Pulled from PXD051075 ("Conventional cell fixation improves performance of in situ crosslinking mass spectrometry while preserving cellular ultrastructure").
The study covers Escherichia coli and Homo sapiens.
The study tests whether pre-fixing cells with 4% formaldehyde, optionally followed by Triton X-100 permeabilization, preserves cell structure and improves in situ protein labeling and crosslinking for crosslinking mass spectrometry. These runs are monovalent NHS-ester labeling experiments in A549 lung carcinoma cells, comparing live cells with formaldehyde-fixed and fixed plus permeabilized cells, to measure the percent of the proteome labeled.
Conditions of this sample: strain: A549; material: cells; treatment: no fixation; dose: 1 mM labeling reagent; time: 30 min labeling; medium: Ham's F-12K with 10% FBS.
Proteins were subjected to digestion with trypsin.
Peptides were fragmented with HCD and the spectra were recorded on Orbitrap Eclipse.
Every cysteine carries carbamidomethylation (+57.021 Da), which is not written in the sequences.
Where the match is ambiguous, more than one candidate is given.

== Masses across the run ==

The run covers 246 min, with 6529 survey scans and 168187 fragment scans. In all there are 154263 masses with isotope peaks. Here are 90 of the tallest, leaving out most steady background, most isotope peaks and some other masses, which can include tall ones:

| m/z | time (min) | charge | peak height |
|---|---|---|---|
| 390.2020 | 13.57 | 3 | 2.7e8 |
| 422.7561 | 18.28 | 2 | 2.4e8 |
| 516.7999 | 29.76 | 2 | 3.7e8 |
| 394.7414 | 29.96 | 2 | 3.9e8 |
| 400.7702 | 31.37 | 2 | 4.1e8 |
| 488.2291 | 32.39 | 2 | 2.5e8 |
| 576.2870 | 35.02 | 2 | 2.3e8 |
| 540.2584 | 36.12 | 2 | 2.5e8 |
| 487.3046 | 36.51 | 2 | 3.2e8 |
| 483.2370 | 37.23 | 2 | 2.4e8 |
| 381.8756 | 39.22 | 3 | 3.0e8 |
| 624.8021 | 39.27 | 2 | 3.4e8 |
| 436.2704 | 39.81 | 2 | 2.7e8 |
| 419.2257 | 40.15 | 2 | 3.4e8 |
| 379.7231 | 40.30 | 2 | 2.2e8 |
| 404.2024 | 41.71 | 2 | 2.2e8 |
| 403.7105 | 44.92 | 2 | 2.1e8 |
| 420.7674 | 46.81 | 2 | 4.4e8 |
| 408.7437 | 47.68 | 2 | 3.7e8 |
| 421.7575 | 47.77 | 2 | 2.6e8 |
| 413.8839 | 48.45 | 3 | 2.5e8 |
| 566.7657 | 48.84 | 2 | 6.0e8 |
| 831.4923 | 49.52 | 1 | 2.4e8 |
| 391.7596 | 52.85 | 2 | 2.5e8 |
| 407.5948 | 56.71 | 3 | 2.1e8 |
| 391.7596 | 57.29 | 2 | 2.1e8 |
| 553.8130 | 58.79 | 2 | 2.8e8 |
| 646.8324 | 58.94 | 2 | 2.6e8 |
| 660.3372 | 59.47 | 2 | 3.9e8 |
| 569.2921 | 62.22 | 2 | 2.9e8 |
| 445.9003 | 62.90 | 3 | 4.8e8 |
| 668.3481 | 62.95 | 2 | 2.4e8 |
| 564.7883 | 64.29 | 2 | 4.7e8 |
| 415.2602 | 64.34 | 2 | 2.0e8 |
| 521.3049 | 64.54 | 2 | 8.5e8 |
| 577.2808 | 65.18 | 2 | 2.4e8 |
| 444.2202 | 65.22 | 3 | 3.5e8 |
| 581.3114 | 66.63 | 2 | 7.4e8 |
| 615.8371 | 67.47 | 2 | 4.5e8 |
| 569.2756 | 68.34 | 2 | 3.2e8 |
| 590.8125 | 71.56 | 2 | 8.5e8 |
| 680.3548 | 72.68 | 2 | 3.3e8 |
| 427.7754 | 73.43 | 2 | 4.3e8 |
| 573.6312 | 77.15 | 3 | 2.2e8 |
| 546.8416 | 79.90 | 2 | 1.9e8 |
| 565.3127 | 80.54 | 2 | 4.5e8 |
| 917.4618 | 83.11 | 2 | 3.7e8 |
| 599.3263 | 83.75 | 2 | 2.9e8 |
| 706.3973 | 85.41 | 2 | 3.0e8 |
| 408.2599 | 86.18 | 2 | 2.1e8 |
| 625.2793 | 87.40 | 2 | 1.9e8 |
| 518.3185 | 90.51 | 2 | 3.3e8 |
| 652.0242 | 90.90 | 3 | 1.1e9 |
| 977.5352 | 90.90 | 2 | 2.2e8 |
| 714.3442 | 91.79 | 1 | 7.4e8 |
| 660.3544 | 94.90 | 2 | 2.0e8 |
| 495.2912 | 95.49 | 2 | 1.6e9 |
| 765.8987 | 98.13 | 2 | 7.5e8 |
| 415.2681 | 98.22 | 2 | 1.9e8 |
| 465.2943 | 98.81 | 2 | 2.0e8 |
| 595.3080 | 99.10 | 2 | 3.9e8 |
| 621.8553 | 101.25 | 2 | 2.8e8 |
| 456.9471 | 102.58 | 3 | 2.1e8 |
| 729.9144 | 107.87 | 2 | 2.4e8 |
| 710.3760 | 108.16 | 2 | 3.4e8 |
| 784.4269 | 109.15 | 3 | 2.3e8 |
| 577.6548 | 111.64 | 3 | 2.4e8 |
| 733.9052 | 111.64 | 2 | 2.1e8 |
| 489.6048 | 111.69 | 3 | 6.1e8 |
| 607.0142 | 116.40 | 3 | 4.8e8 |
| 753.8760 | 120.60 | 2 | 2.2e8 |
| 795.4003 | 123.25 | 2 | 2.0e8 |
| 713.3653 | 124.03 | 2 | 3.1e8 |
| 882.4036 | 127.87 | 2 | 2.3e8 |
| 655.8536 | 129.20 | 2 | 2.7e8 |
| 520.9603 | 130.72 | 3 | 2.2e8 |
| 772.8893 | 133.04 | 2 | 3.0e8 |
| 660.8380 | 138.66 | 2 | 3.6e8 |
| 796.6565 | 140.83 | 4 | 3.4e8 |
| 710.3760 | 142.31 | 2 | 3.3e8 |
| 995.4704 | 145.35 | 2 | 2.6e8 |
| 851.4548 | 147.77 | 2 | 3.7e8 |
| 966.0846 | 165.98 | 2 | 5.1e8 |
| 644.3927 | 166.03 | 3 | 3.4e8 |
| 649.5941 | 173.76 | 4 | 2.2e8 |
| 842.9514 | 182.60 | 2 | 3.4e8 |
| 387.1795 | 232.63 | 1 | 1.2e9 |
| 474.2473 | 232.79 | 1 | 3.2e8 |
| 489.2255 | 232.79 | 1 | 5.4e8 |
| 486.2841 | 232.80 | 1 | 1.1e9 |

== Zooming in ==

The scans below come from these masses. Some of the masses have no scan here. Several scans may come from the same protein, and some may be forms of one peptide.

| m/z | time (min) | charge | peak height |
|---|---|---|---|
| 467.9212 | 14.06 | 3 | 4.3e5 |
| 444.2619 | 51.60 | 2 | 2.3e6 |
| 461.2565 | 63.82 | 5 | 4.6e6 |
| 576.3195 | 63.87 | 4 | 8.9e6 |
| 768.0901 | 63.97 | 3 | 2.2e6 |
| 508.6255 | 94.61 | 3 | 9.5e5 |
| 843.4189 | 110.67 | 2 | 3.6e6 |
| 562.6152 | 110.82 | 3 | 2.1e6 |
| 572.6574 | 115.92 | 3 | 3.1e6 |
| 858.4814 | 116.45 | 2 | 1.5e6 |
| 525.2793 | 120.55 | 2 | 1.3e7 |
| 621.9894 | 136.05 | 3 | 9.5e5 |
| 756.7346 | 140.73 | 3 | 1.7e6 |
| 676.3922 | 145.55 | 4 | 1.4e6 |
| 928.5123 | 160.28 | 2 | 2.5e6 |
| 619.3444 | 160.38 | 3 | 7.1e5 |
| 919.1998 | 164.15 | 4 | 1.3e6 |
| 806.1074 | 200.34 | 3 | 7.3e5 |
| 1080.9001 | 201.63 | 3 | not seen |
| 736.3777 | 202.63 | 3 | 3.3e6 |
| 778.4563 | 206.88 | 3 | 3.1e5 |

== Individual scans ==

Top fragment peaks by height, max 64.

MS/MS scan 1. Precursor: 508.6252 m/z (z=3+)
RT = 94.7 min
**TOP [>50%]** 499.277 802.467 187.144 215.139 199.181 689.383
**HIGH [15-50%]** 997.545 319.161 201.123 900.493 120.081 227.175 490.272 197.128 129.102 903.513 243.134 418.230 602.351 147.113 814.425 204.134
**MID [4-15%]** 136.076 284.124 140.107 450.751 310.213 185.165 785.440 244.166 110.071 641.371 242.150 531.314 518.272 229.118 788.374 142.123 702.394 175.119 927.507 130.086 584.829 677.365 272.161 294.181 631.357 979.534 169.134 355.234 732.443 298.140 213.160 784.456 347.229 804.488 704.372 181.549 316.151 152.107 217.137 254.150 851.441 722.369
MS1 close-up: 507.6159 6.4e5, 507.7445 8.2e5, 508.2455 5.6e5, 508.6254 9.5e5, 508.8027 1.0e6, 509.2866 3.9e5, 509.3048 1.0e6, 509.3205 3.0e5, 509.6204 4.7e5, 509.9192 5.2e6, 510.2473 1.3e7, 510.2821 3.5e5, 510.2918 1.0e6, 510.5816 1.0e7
Matched peaks: 147.113 (y1 +K); 677.365 (y5); 814.425 (y6 +H); 927.507 (y7 +I); 584.829 (y9^2+ +LQ); 641.371 (y10^2+ +I); 243.134 (b2 +LE); 689.383 (b11^2+); 129.102 (y1-H2O); 130.086 (y1-NH3); 215.139 (a2); 110.071 (immonium H)
Shortlist: {"LEILQIHTK[+56.0262]NMK": "80%"}
Protein: Transitional endoplasmic reticulum ATPase (VCP, P55072), if the peptide is right

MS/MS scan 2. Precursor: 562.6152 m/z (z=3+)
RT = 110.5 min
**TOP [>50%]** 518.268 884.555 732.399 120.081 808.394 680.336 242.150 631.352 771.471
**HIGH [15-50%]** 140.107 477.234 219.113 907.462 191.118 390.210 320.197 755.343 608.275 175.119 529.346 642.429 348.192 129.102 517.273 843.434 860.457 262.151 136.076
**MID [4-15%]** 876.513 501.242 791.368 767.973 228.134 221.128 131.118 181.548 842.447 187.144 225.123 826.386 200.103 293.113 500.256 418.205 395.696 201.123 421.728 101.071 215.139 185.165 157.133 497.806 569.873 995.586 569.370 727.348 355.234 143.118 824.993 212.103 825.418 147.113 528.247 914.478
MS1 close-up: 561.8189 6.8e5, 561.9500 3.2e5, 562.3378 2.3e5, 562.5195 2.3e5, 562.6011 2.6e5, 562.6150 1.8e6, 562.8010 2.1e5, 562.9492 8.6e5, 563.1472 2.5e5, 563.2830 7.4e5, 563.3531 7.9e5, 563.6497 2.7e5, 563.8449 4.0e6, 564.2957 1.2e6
Matched peaks: 175.119 (y1 +R); 262.151 (y2 +S); 390.210 (y3 +Q); 518.268 (y4 +Q); 631.352 (y5 +L); 732.399 (y6 +T); 860.457 (y7 +Q); 348.192 (b2 +K[+56.0262]Y); 477.234 (b3 +E); 608.275 (b4 +M); 755.343 (b5 +F); 826.386 (b6 +A); 528.247 (b8^2+ +QT); 500.256 (y4-H2O); 501.242 (y4-NH3); 842.447 (y7-H2O); 843.434 (y7-NH3); 421.728 (y7-H2O^2+); 914.478 (y8-NH3); 157.133 (a1); 320.197 (a2); 727.348 (a5); 187.144 (internal-TL-CO); 191.118 (internal-FA-CO); 200.103 (internal-AQ); 215.139 (internal-TL); 219.113 (internal-FA); 242.150 (internal-LQ); 293.113 (internal-YE); 101.071 (immonium Q); 120.081 (immonium F); 136.076 (immonium Y)
Shortlist: {"K[+56.0262]YEMFAQTLQQSR": "85%"}
Protein: Transitional endoplasmic reticulum ATPase (VCP, P55072)

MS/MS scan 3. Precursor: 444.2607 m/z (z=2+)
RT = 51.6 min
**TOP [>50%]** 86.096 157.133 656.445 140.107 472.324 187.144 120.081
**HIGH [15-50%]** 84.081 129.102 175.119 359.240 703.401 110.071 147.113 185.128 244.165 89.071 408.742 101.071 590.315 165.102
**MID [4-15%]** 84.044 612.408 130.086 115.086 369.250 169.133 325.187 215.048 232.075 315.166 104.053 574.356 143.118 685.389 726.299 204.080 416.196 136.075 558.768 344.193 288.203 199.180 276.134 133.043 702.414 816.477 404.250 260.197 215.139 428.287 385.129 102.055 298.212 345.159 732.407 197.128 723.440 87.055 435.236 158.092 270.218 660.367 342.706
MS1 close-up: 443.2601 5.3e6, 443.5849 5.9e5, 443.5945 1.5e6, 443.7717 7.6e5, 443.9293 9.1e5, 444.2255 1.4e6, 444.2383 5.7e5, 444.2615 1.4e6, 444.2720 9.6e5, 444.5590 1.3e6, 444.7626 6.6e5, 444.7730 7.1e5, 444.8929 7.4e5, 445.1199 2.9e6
Matched peaks: 175.119 (y1 +R); 288.203 (y2 +I); 359.240 (y3 +A); 472.324 (y4 +L); 656.445 (y5 +K[+56.0262]); 816.477 (y6 +C); 408.742 (y6^2+); 232.075 (b2 +AC); 416.196 (b3 +K[+56.0262]); 158.092 (y1-NH3); 204.080 (a2); 298.212 (internal-LAI); 369.250 (internal-K[+56.0262]LA); 86.096 (immonium L/I); 133.043 (immonium C(cam))
Shortlist: {"ACK[+56.0262]LAIR": "90%"}
Protein: Transitional endoplasmic reticulum ATPase (VCP, P55072)

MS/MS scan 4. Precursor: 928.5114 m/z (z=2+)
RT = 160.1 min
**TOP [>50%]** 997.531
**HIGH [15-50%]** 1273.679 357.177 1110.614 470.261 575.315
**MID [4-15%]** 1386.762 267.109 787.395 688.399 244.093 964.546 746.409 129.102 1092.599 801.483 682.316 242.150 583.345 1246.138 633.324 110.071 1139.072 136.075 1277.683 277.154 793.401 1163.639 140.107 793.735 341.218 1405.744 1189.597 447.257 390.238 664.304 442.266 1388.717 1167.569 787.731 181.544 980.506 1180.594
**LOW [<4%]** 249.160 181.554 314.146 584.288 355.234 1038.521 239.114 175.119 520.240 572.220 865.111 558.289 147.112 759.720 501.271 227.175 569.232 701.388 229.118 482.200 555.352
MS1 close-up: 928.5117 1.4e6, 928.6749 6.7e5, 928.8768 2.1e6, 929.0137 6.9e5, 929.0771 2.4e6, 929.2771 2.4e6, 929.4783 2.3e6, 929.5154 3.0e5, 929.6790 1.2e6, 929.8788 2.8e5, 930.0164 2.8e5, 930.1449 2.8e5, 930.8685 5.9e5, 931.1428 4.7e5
Matched peaks: 175.119 (y1 +R); 575.315 (y4 +EK[+56.0262]S); 787.395 (y6 +PD); 997.531 (y8 +PL); 1110.614 (y9 +I); 1273.679 (y10 +Y); 1386.762 (y11 +I); 229.118 (b2 +LD); 357.177 (b3 +Q); 470.261 (b4 +L); 583.345 (b5 +I); 746.409 (b6 +Y); 558.289 (y4-NH3); 980.506 (y8-NH3); 1092.599 (y9-H2O); 442.266 (a4); 555.352 (a5); 227.175 (internal-LI); 242.150 (internal-QL); 244.093 (internal-DQ); 249.160 (internal-IY-CO); 277.154 (internal-IY); 355.234 (internal-QLI); 390.238 (internal-LIY); 136.075 (immonium Y)
Shortlist: {"LDQLIYIPLPDEK[+56.0262]SR": "90%"}
Protein: Transitional endoplasmic reticulum ATPase (VCP, P55072)

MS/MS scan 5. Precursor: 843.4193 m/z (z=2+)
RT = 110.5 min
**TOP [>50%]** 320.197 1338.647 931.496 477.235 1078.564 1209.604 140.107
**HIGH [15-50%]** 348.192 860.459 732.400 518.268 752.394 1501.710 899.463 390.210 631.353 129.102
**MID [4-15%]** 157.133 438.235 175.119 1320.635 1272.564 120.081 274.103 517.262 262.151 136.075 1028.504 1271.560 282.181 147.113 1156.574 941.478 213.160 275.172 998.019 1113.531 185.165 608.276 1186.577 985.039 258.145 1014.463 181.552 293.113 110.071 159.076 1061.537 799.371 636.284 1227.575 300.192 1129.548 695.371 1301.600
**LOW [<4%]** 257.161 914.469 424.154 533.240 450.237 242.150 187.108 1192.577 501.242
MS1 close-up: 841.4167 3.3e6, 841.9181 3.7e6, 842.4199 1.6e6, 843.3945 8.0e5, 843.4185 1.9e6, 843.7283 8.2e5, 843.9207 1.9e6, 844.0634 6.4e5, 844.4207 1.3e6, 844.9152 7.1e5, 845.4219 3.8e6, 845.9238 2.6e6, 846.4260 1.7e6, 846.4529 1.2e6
The same neutral mass as scan 2, in a different charge state and at about the same time. The peaks in common include that scan's b4, y1, y2, y3, y4, y5, y6 and y7.
Matched peaks: 175.119 (y1 +R); 262.151 (y2 +S); 390.210 (y3 +Q); 518.268 (y4 +Q); 631.353 (y5 +L); 732.400 (y6 +T); 860.459 (y7 +Q); 931.496 (y8 +A); 1078.564 (y9 +F); 1209.604 (y10 +M); 1338.647 (y11 +E); 1501.710 (y12 +Y); 348.192 (b2 +K[+56.0262]Y); 477.235 (b3 +E); 608.276 (b4 +M); 501.242 (y4-NH3); 914.469 (y8-NH3); 1061.537 (y9-NH3); 1192.577 (y10-NH3); 1320.635 (y11-H2O); 157.133 (a1); 320.197 (a2); 242.150 (internal-LQ); 293.113 (internal-YE); 424.154 (internal-YEM); 120.081 (immonium F); 136.075 (immonium Y)
Shortlist: {"K[+56.0262]YEMFAQTLQQSR": "90%"}
Protein: Transitional endoplasmic reticulum ATPase (VCP, P55072)

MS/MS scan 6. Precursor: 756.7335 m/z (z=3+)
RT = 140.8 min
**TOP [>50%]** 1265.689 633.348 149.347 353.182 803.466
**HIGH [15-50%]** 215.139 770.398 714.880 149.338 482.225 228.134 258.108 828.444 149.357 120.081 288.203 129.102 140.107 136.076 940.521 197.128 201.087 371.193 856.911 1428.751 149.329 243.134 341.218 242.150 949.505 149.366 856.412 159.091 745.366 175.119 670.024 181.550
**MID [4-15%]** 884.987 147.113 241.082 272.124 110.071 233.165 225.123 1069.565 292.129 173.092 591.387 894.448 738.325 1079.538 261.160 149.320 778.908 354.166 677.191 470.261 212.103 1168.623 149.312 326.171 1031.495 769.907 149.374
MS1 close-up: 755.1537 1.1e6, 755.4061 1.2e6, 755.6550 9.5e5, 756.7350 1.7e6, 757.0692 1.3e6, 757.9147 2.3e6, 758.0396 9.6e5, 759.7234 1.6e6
Matched peaks: 147.113 (y1 +K); 591.387 (y4 +K[+56.0262]FL); 803.466 (y6 +PD); 940.521 (y7 +H); 1069.565 (y8 +E); 1265.689 (y10 +PV); 633.348 (y10^2+); 1428.751 (y11 +Y); 714.880 (y11^2+); 778.908 (y12^2+ +Q); 828.444 (y13^2+ +V); 884.987 (y14^2+ +L); 949.505 (y15^2+ +E); 243.134 (b2 +EL); 371.193 (b3 +Q); 129.102 (y1-H2O); 769.907 (y12-H2O^2+); 770.398 (y12-NH3^2+); 225.123 (b2-H2O); 353.182 (b3-H2O); 354.166 (b3-NH3); 482.225 (b4-H2O); 215.139 (a2); 197.128 (internal-PV); 228.134 (internal-VQ); 233.165 (internal-FL-CO); 242.150 (internal-LQ); 258.108 (internal-QE); 261.160 (internal-FL); 292.129 (internal-QY); 326.171 (internal-PVE); 341.218 (internal-LVQ); 470.261 (internal-QELV); 110.071 (immonium H); 120.081 (immonium F); 136.076 (immonium Y)
Shortlist: {"ELQELVQYPVEHPDK[+56.0262]FLK": "85%"}
Protein: Transitional endoplasmic reticulum ATPase (VCP, P55072)

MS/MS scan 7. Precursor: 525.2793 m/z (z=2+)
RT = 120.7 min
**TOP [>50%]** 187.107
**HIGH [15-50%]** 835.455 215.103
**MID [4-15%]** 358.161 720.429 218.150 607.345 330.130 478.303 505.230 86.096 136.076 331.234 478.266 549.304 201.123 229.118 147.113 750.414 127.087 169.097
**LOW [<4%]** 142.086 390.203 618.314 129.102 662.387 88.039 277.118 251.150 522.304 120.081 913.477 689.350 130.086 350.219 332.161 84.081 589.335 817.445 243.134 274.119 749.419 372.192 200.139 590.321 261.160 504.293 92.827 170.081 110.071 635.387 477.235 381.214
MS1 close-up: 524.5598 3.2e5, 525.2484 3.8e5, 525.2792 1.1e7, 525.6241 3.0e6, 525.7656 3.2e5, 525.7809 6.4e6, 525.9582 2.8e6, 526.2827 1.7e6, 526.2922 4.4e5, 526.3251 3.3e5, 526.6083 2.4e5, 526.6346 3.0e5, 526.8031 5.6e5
Matched peaks: 147.113 (y1 +K); 218.150 (y2 +A); 331.234 (y3 +L); 478.303 (y4 +F); 607.345 (y5 +E); 720.429 (y6 +L); 835.455 (y7 +D); 215.103 (b2 +DV); 330.130 (b3 +D); 129.102 (y1-H2O); 130.086 (y1-NH3); 200.139 (y2-H2O); 201.123 (y2-NH3); 589.335 (y5-H2O); 590.321 (y5-NH3); 817.445 (y7-H2O); 88.039 (a1); 187.107 (a2); 229.118 (internal-DL); 243.134 (internal-LE); 261.160 (internal-FL); 277.118 (internal-EF); 358.161 (internal-DLE); 372.192 (internal-LEF-H2O); 390.203 (internal-LEF); 505.230 (internal-DLEF); 84.081 (immonium K-NH3); 86.096 (immonium L/I); 120.081 (immonium F)
Shortlist: {"DVDLEFLAK": "99%"}
Protein: Transitional endoplasmic reticulum ATPase (VCP, P55072)
Probably mixed in: LHVTALDYLAPYAK [z=3] - 251.150 (b2); 350.219 (b3); 381.214 (y3); 478.266 (y4); 522.304 (b5); 549.304 (y5); 635.387 (b6); 662.387 (y6); 750.414 (b7); 913.477 (b8)

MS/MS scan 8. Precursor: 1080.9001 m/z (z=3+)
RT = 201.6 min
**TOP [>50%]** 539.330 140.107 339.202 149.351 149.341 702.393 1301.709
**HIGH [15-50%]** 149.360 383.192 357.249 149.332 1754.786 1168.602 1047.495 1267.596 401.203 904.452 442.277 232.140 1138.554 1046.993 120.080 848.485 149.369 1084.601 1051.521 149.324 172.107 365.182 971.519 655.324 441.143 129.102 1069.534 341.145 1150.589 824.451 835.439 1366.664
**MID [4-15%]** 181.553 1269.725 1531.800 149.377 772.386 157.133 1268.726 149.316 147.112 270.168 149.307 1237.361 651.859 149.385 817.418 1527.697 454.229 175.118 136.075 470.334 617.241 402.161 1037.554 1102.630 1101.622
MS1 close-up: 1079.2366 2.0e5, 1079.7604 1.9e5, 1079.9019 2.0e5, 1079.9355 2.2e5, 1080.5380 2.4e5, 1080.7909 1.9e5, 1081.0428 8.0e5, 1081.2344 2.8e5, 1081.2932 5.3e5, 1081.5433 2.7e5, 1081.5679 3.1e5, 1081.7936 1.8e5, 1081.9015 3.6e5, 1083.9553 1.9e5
Matched peaks: 147.112 (y1 +K); 357.249 (y3 +PI); 470.334 (y4 +L); 848.485 (y7 +SQY); 1301.709 (y11); 1531.800 (y13 +TE); 401.203 (b3 +ESK[+56.0262]); 1069.534 (b9); 1168.602 (b10 +V); 129.102 (y1-H2O); 383.192 (b3-H2O); 1051.521 (b9-H2O); 1150.589 (b10-H2O); 341.145 (internal-EPN); 454.229 (internal-PNEI); 120.080 (immonium F); 136.075 (immonium Y)
Shortlist: {"ESK[+56.0262]ISSLMHVPPSLFTEPNEISQYLPIK": "40%"}
Protein: TIP41-like protein (TIPRL, O75663), if the peptide is right

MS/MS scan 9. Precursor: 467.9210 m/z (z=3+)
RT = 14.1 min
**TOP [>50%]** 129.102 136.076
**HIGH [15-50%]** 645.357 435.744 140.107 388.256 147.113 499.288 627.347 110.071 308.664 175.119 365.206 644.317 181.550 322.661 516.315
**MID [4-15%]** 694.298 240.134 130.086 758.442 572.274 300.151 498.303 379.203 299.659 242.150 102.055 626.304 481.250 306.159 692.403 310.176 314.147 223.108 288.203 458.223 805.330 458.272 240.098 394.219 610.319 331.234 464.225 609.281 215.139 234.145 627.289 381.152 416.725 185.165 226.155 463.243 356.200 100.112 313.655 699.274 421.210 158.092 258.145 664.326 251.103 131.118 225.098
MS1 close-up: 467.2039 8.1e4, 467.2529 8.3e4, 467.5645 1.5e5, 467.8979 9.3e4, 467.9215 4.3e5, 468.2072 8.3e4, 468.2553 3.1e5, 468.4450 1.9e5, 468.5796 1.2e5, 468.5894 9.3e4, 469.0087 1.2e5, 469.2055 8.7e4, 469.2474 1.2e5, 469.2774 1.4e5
Matched peaks: 147.113 (y1 +K); 331.234 (y2 +K[+56.0262]); 388.256 (y3 +G); 516.315 (y4 +Q); 645.357 (y5 +E); 758.442 (y6 +I); 394.219 (b3 +KQH); 481.250 (b4 +S); 644.317 (b5 +Y); 322.661 (b5^2+); 379.203 (b6^2+ +I); 129.102 (y1-H2O); 130.086 (y1-NH3); 498.303 (y4-H2O); 499.288 (y4-NH3); 627.347 (y5-H2O); 240.134 (b2-NH3); 463.243 (b4-H2O); 464.225 (b4-NH3); 626.304 (b5-H2O); 627.289 (b5-NH3); 313.655 (b5-H2O^2+); 314.147 (b5-NH3^2+); 223.108 (internal-SY-CO); 225.098 (internal-HS); 242.150 (internal-GK[+56.0262]); 251.103 (internal-SY); 102.055 (immonium E); 110.071 (immonium H); 136.076 (immonium Y)
Shortlist: {"KQHSYIEQGK[+56.0262]K": "90%"}
Protein: Transcriptional repressor CTCF (CTCF, P49711)

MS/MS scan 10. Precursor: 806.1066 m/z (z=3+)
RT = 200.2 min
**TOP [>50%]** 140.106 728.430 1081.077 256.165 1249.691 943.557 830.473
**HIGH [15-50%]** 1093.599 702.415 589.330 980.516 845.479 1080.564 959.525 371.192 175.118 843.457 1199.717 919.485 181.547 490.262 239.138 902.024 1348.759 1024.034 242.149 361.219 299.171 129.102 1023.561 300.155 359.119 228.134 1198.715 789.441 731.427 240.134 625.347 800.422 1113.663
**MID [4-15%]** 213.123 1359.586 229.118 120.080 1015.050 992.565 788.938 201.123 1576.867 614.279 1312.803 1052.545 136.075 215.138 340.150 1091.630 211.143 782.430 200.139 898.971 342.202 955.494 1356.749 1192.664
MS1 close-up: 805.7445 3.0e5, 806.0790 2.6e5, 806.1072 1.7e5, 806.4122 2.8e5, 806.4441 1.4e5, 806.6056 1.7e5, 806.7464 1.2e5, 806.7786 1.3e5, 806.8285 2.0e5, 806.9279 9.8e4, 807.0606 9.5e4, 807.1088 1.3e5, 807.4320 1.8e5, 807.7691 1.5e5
Matched peaks: 175.118 (y1 +R); 728.430 (y6); 843.457 (y7 +D); 980.516 (y8 +H); 1093.599 (y9 +L); 1192.664 (y10 +V); 1249.691 (y11 +G); 625.347 (y11^2+); 1348.759 (y12 +V); 731.427 (y13^2+ +L); 1576.867 (y14 +D); 788.938 (y14^2+); 845.479 (y15^2+ +L); 902.024 (y16^2+ +I); 1023.561 (y18^2+ +QD); 1081.077 (y19^2+ +D); 782.430 (y20^3+ +K[+56.0262]); 256.165 (b2 +AK[+56.0262]); 371.192 (b3 +D); 614.279 (b5 +QD); 1015.050 (y18-NH3^2+); 239.138 (b2-NH3); 201.123 (internal-DI-CO); 215.138 (internal-TL); 229.118 (internal-DI); 300.155 (internal-K[+56.0262]D); 342.202 (internal-DIL); 359.119 (internal-DQD); 789.441 (y14^2+ isotope)
Shortlist: {"AK[+56.0262]DQDILDLVGVLHDPETLLR": "90%"}
Protein: Porphobilinogen deaminase (HMBS, P08397)

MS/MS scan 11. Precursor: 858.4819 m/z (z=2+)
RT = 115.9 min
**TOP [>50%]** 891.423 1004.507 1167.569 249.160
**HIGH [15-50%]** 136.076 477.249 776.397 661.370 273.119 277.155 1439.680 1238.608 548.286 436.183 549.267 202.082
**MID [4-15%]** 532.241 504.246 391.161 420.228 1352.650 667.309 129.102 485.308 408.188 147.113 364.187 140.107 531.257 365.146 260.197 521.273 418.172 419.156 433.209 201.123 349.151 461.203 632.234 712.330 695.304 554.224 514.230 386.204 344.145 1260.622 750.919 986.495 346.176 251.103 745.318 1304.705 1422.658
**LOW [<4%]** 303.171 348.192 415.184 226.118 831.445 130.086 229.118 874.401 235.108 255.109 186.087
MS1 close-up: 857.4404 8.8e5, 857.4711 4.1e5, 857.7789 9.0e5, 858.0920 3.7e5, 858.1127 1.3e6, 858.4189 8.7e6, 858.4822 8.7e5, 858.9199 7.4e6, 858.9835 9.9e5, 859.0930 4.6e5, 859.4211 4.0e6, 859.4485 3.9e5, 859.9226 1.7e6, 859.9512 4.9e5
Matched peaks: 1304.705 (y11); 750.919 (y13^2+ +PV)
Shortlist: {"KSPVAKDVDLEFLAK[+56.0262]": "30%"}
Protein: Transitional endoplasmic reticulum ATPase (VCP, P55072), if the peptide is right

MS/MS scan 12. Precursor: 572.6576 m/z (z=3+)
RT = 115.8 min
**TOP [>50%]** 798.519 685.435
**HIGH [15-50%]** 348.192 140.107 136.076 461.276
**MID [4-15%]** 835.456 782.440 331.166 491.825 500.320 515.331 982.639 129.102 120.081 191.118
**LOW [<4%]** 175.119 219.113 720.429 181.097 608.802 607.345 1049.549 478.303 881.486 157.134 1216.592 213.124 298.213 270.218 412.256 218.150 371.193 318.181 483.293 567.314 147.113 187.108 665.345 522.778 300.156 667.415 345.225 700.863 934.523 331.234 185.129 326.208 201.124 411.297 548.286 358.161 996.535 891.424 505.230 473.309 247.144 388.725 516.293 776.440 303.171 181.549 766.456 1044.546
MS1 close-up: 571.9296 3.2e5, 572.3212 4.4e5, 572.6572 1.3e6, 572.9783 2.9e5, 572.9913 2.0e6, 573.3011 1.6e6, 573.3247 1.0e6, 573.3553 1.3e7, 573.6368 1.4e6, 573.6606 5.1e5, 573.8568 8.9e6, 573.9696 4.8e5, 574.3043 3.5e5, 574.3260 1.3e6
Relative to scan 7, the neutral mass is about 666.41 Da heavier. The peaks in common include that scan's y1, y2, y3, y4, y5, y6 and y7. Shifted by that mass: that scan's b3 to 996.535 (b9 here).
Matched peaks: 147.113 (y1 +K); 218.150 (y2 +A); 331.234 (y3 +L); 478.303 (y4 +F); 607.345 (y5 +E); 720.429 (y6 +L); 835.456 (y7 +D); 934.523 (y8 +V); 1049.549 (y9 +D); 412.256 (b4); 483.293 (b5 +A); 667.415 (b6 +K[+56.0262]); 782.440 (b7 +D); 996.535 (b9 +VD); 129.102 (y1-H2O); 201.124 (y2-NH3); 461.276 (y4-NH3); 120.081 (immonium F)
Shortlist: {"KSPVAK[+56.0262]DVDLEFLAK": "90%"}
Protein: Transitional endoplasmic reticulum ATPase (VCP, P55072)

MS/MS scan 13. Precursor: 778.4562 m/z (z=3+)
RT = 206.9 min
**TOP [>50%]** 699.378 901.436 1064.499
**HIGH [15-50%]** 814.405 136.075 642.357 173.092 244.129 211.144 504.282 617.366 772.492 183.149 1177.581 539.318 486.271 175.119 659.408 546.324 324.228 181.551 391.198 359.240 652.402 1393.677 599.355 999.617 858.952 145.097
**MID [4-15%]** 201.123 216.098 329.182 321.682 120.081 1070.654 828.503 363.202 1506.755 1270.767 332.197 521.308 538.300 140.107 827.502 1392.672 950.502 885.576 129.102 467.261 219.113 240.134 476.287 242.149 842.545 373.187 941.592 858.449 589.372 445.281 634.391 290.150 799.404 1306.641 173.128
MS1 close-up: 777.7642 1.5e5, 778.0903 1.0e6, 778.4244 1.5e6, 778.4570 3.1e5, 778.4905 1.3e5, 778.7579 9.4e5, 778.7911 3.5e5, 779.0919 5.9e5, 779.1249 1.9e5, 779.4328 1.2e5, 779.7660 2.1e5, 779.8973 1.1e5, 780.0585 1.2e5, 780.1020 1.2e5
Matched peaks: 546.324 (y5); 659.408 (y6 +L); 772.492 (y7 +L); 885.576 (y8 +L); 999.617 (y9 +N); 1070.654 (y10 +A); 1270.767 (y12 +SL); 467.261 (b5); 538.300 (b6 +A); 950.502 (b10)
Shortlist: {"GPQLAAQNLGISLANLLLSKGAK[+56.0262]": "20%", "GPQLAAQNLGISLANLLLSK[+56.0262]GAK": "20%"}
Protein: Porphobilinogen deaminase (HMBS, P08397), if the peptide is right

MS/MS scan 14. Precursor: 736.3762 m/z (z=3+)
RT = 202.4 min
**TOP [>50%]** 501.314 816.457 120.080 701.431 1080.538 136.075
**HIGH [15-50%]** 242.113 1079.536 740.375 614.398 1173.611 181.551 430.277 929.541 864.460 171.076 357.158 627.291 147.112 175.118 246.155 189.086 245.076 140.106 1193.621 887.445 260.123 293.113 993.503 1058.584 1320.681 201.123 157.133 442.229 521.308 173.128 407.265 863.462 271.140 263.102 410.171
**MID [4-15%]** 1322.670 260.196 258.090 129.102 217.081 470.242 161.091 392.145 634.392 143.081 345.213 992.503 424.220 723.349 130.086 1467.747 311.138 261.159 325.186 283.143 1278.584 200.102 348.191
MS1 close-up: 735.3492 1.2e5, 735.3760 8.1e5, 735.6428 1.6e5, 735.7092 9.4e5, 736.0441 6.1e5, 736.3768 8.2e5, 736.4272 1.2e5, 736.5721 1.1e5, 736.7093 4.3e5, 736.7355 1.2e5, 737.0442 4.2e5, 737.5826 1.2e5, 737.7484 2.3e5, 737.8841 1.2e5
Matched peaks: 175.118 (y1 +R); 246.155 (y2 +A); 430.277 (y3 +K[+56.0262]); 501.314 (y4 +A); 614.398 (y5 +I); 701.431 (y6 +S); 816.457 (y7 +D); 929.541 (y8 +L); 1058.584 (y9 +E); 1173.611 (y10 +D); 1320.681 (y11 +F); 1467.747 (y12 +F); 200.102 (b2 +QA); 271.140 (b3 +A); 627.291 (b6 +PCV); 740.375 (b7 +L); 887.445 (b8 +F); 1278.584 (b11 +FDE); 723.349 (b7-NH3); 143.081 (internal-AA); 173.128 (internal-SI-CO); 201.123 (internal-SI); 217.081 (internal-DE-CO); 245.076 (internal-DE); 258.090 (internal-PC); 261.159 (internal-LF); 263.102 (internal-FD); 357.158 (internal-PCV); 392.145 (internal-FDE); 410.171 (internal-FFD); 470.242 (internal-PCVL); 120.080 (immonium F)
Shortlist: {"QAAPCVLFFDELDSIAK[+56.0262]AR": "90%"}
Protein: Transitional endoplasmic reticulum ATPase (VCP, P55072)

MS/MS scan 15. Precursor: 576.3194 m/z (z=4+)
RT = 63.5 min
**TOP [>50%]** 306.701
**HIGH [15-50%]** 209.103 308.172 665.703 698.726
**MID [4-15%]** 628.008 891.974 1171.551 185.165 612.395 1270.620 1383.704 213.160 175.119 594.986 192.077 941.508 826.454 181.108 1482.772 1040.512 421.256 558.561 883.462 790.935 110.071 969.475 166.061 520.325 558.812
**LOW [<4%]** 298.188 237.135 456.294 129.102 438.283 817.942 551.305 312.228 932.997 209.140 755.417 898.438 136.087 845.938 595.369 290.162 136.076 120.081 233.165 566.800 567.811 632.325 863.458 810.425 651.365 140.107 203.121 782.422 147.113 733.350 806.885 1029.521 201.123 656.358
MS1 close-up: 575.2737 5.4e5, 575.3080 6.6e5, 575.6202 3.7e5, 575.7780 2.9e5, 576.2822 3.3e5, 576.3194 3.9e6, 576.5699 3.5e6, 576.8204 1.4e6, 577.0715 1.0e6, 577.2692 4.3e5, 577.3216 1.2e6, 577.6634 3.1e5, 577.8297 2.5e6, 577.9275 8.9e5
Matched peaks: 175.119 (y1 +R); 612.395 (y5); 306.701 (y5^2+); 755.417 (y13^2+); 790.935 (y14^2+ +A); 826.454 (y15^2+ +A); 551.305 (y15^3+); 891.974 (y16^2+ +M); 594.986 (y16^3+); 941.508 (y17^2+ +V); 628.008 (y17^3+); 665.703 (y18^3+ +I); 698.726 (y19^3+ +V); 558.561 (y20^4+ +H); 209.103 (b2 +AH); 308.172 (b3 +V); 421.256 (b4 +I); 520.325 (b5 +V); 651.365 (b6 +M); 845.938 (b16^2+); 595.369 (y5-NH3); 298.188 (y5-NH3^2+); 782.422 (y14-NH3^2+); 817.942 (y15-NH3^2+); 883.462 (y16-NH3^2+); 932.997 (y17-NH3^2+); 290.162 (b3-H2O); 181.108 (a2); 185.165 (internal-VI-CO); 201.123 (internal-SI); 209.140 (internal-HV-CO); 213.160 (internal-VI); 237.135 (internal-HV); 312.228 (internal-VIV); 438.283 (internal-PALR); 110.071 (immonium H); 558.812 (y20^4+ isotope)
Shortlist: {"AHVIVMAATNRPNSIDPALRR": "90%"}
Protein: Transitional endoplasmic reticulum ATPase (VCP, P55072)

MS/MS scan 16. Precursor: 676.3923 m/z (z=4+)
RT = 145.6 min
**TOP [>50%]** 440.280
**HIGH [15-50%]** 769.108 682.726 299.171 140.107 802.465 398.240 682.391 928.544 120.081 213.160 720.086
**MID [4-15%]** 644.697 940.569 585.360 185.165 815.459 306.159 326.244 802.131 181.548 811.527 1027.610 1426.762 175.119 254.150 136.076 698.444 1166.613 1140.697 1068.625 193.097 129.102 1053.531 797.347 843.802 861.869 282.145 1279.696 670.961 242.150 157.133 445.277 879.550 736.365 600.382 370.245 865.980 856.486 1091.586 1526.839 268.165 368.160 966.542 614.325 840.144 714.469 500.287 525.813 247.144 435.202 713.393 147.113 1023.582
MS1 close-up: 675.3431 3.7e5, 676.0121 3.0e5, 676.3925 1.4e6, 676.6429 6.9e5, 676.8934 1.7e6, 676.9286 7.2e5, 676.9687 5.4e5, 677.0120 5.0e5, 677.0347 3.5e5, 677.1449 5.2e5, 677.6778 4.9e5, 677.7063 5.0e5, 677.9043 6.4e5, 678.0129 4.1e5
Matched peaks: 175.119 (y1 +R); 879.550 (y8); 440.280 (y8^2+); 966.542 (y18^2+); 644.697 (y18^3+); 682.391 (y19^3+ +I); 720.086 (y20^3+ +I); 769.108 (y21^3+ +F); 802.131 (y22^3+ +V); 840.144 (y23^3+ +N); 299.171 (b2 +K[+56.0262]N); 398.240 (b3 +V); 282.145 (b2-NH3); 157.133 (a1); 370.245 (a3); 242.150 (internal-IGA); 120.081 (immonium F); 682.726 (y19^3+ isotope); 802.465 (y22^3+ isotope)
Shortlist: {"K[+56.0262]NVFIIGATNRPDIIDPAILRPGR": "40%"}
Protein: Transitional endoplasmic reticulum ATPase (VCP, P55072), if the peptide is right

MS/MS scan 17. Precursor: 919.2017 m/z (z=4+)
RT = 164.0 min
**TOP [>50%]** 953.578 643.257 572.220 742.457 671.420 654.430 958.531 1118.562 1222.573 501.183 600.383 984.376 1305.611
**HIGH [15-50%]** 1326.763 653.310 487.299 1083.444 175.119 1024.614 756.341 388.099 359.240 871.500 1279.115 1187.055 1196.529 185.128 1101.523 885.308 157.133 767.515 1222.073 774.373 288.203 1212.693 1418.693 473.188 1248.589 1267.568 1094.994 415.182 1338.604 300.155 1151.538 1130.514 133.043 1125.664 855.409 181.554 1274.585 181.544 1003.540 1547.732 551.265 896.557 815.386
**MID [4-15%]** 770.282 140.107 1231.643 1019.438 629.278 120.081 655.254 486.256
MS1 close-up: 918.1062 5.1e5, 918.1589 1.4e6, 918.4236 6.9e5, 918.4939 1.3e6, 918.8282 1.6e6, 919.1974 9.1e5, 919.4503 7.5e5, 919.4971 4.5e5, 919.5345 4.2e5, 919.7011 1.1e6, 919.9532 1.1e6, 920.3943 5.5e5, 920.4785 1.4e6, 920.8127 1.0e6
Matched peaks: 175.119 (y1 +R); 288.203 (y2 +I); 359.240 (y3 +A); 487.299 (y4 +Q); 600.383 (y5 +L); 671.420 (y6 +A); 742.457 (y7 +A); 871.500 (y8 +E); 958.531 (y9 +S); 1118.562 (y10 +C); 1231.643 (y11 +L); 185.128 (b2 +LA); 300.155 (b3 +D); 415.182 (b4 +D); 629.278 (b6 +VD); 1222.073 (b24^2+); 1267.568 (b12-NH3); 157.133 (a2); 133.043 (immonium C(cam)); 1222.573 (b24^2+ isotope)
Shortlist: {"LADDVDLEQVAN[+0.9840]ETHGHVGADLAALCSEAALQAIR": "55%", "LADDVDLEQVANETHGHVGADLAALCSEAALQAIR via the M+1 peak": "10%", "LADDVDLEQ[+0.9840]VANETHGHVGADLAALCSEAALQAIR": "10%"}
Protein: Transitional endoplasmic reticulum ATPase (VCP, P55072), if the peptide is right

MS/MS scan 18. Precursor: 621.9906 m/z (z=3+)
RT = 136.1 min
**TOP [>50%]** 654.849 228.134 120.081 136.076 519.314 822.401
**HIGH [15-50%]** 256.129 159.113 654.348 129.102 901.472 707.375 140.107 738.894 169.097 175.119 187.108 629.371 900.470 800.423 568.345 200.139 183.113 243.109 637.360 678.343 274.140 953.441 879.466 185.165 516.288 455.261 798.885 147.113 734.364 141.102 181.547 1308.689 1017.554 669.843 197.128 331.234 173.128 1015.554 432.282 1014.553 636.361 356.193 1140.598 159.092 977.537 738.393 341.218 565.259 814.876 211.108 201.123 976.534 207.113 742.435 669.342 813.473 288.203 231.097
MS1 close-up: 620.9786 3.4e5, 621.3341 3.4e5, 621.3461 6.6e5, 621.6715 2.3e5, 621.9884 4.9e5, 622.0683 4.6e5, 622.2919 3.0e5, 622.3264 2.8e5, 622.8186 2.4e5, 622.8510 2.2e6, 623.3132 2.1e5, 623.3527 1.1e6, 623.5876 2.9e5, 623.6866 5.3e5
Matched peaks: 147.113 (y1 +K); 331.234 (y2 +K[+56.0262]); 432.282 (y3 +T); 519.314 (y4 +S); 707.375 (y6 +GM); 822.401 (y7 +D); 953.441 (y8 +M); 455.261 (b4); 568.345 (b5 +I); 129.102 (y1-H2O); 185.165 (a2)
Shortlist: {"VINQILTEMDGMSTK[+56.0262]K": "90%"}
Protein: Transitional endoplasmic reticulum ATPase (VCP, P55072)

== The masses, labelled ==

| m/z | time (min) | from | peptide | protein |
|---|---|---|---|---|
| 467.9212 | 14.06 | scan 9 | KQHSYIEQGK[+56.0262]K | CTCF |
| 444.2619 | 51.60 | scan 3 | ACK[+56.0262]LAIR | VCP |
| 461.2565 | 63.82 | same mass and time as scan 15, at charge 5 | AHVIVMAATNRPNSIDPALRR | VCP |
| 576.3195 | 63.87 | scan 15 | AHVIVMAATNRPNSIDPALRR | VCP |
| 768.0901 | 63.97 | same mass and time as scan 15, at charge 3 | AHVIVMAATNRPNSIDPALRR | VCP |
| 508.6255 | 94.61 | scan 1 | LEILQIHTK[+56.0262]NMK (uncertain) | VCP, if the peptide is right |
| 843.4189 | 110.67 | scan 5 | K[+56.0262]YEMFAQTLQQSR | VCP |
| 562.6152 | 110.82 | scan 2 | K[+56.0262]YEMFAQTLQQSR | VCP |
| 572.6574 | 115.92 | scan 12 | KSPVAK[+56.0262]DVDLEFLAK | VCP |
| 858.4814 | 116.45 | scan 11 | KSPVAKDVDLEFLAK[+56.0262] (only a guess) | VCP, if the peptide is right |
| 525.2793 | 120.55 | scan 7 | DVDLEFLAK | VCP |
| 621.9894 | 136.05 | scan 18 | VINQILTEMDGMSTK[+56.0262]K | VCP |
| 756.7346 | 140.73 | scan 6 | ELQELVQYPVEHPDK[+56.0262]FLK | VCP |
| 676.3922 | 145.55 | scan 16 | K[+56.0262]NVFIIGATNRPDIIDPAILRPGR (only a guess) | VCP, if the peptide is right |
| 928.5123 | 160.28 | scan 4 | LDQLIYIPLPDEK[+56.0262]SR | VCP |
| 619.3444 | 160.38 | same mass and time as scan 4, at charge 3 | LDQLIYIPLPDEK[+56.0262]SR | VCP |
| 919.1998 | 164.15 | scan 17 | LADDVDLEQVAN[+0.9840]ETHGHVGADLAALCSEAALQAIR (uncertain) | VCP, if the peptide is right |
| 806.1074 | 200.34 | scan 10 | AK[+56.0262]DQDILDLVGVLHDPETLLR | HMBS |
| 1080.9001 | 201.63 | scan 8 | ESK[+56.0262]ISSLMHVPPSLFTEPNEISQYLPIK (only a guess) | TIPRL, if the peptide is right |
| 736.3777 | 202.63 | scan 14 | QAAPCVLFFDELDSIAK[+56.0262]AR | VCP |
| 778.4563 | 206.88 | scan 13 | GPQLAAQNLGISLANLLLSKGAK[+56.0262] (only a guess) | HMBS, if the peptide is right |

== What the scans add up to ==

- Scans 2, 3, 4, 5, 6, 7, 12, 14, 15 and 18: 9 peptides of Transitional endoplasmic reticulum ATPase (VCP, P55072). These scans cover residues 339-359, 488-505, 568-586, 600-615, 639-653, 663-677, 694-700 and 754-766 of its 806 residues. Scans 1, 11, 16 and 17 may belong here too.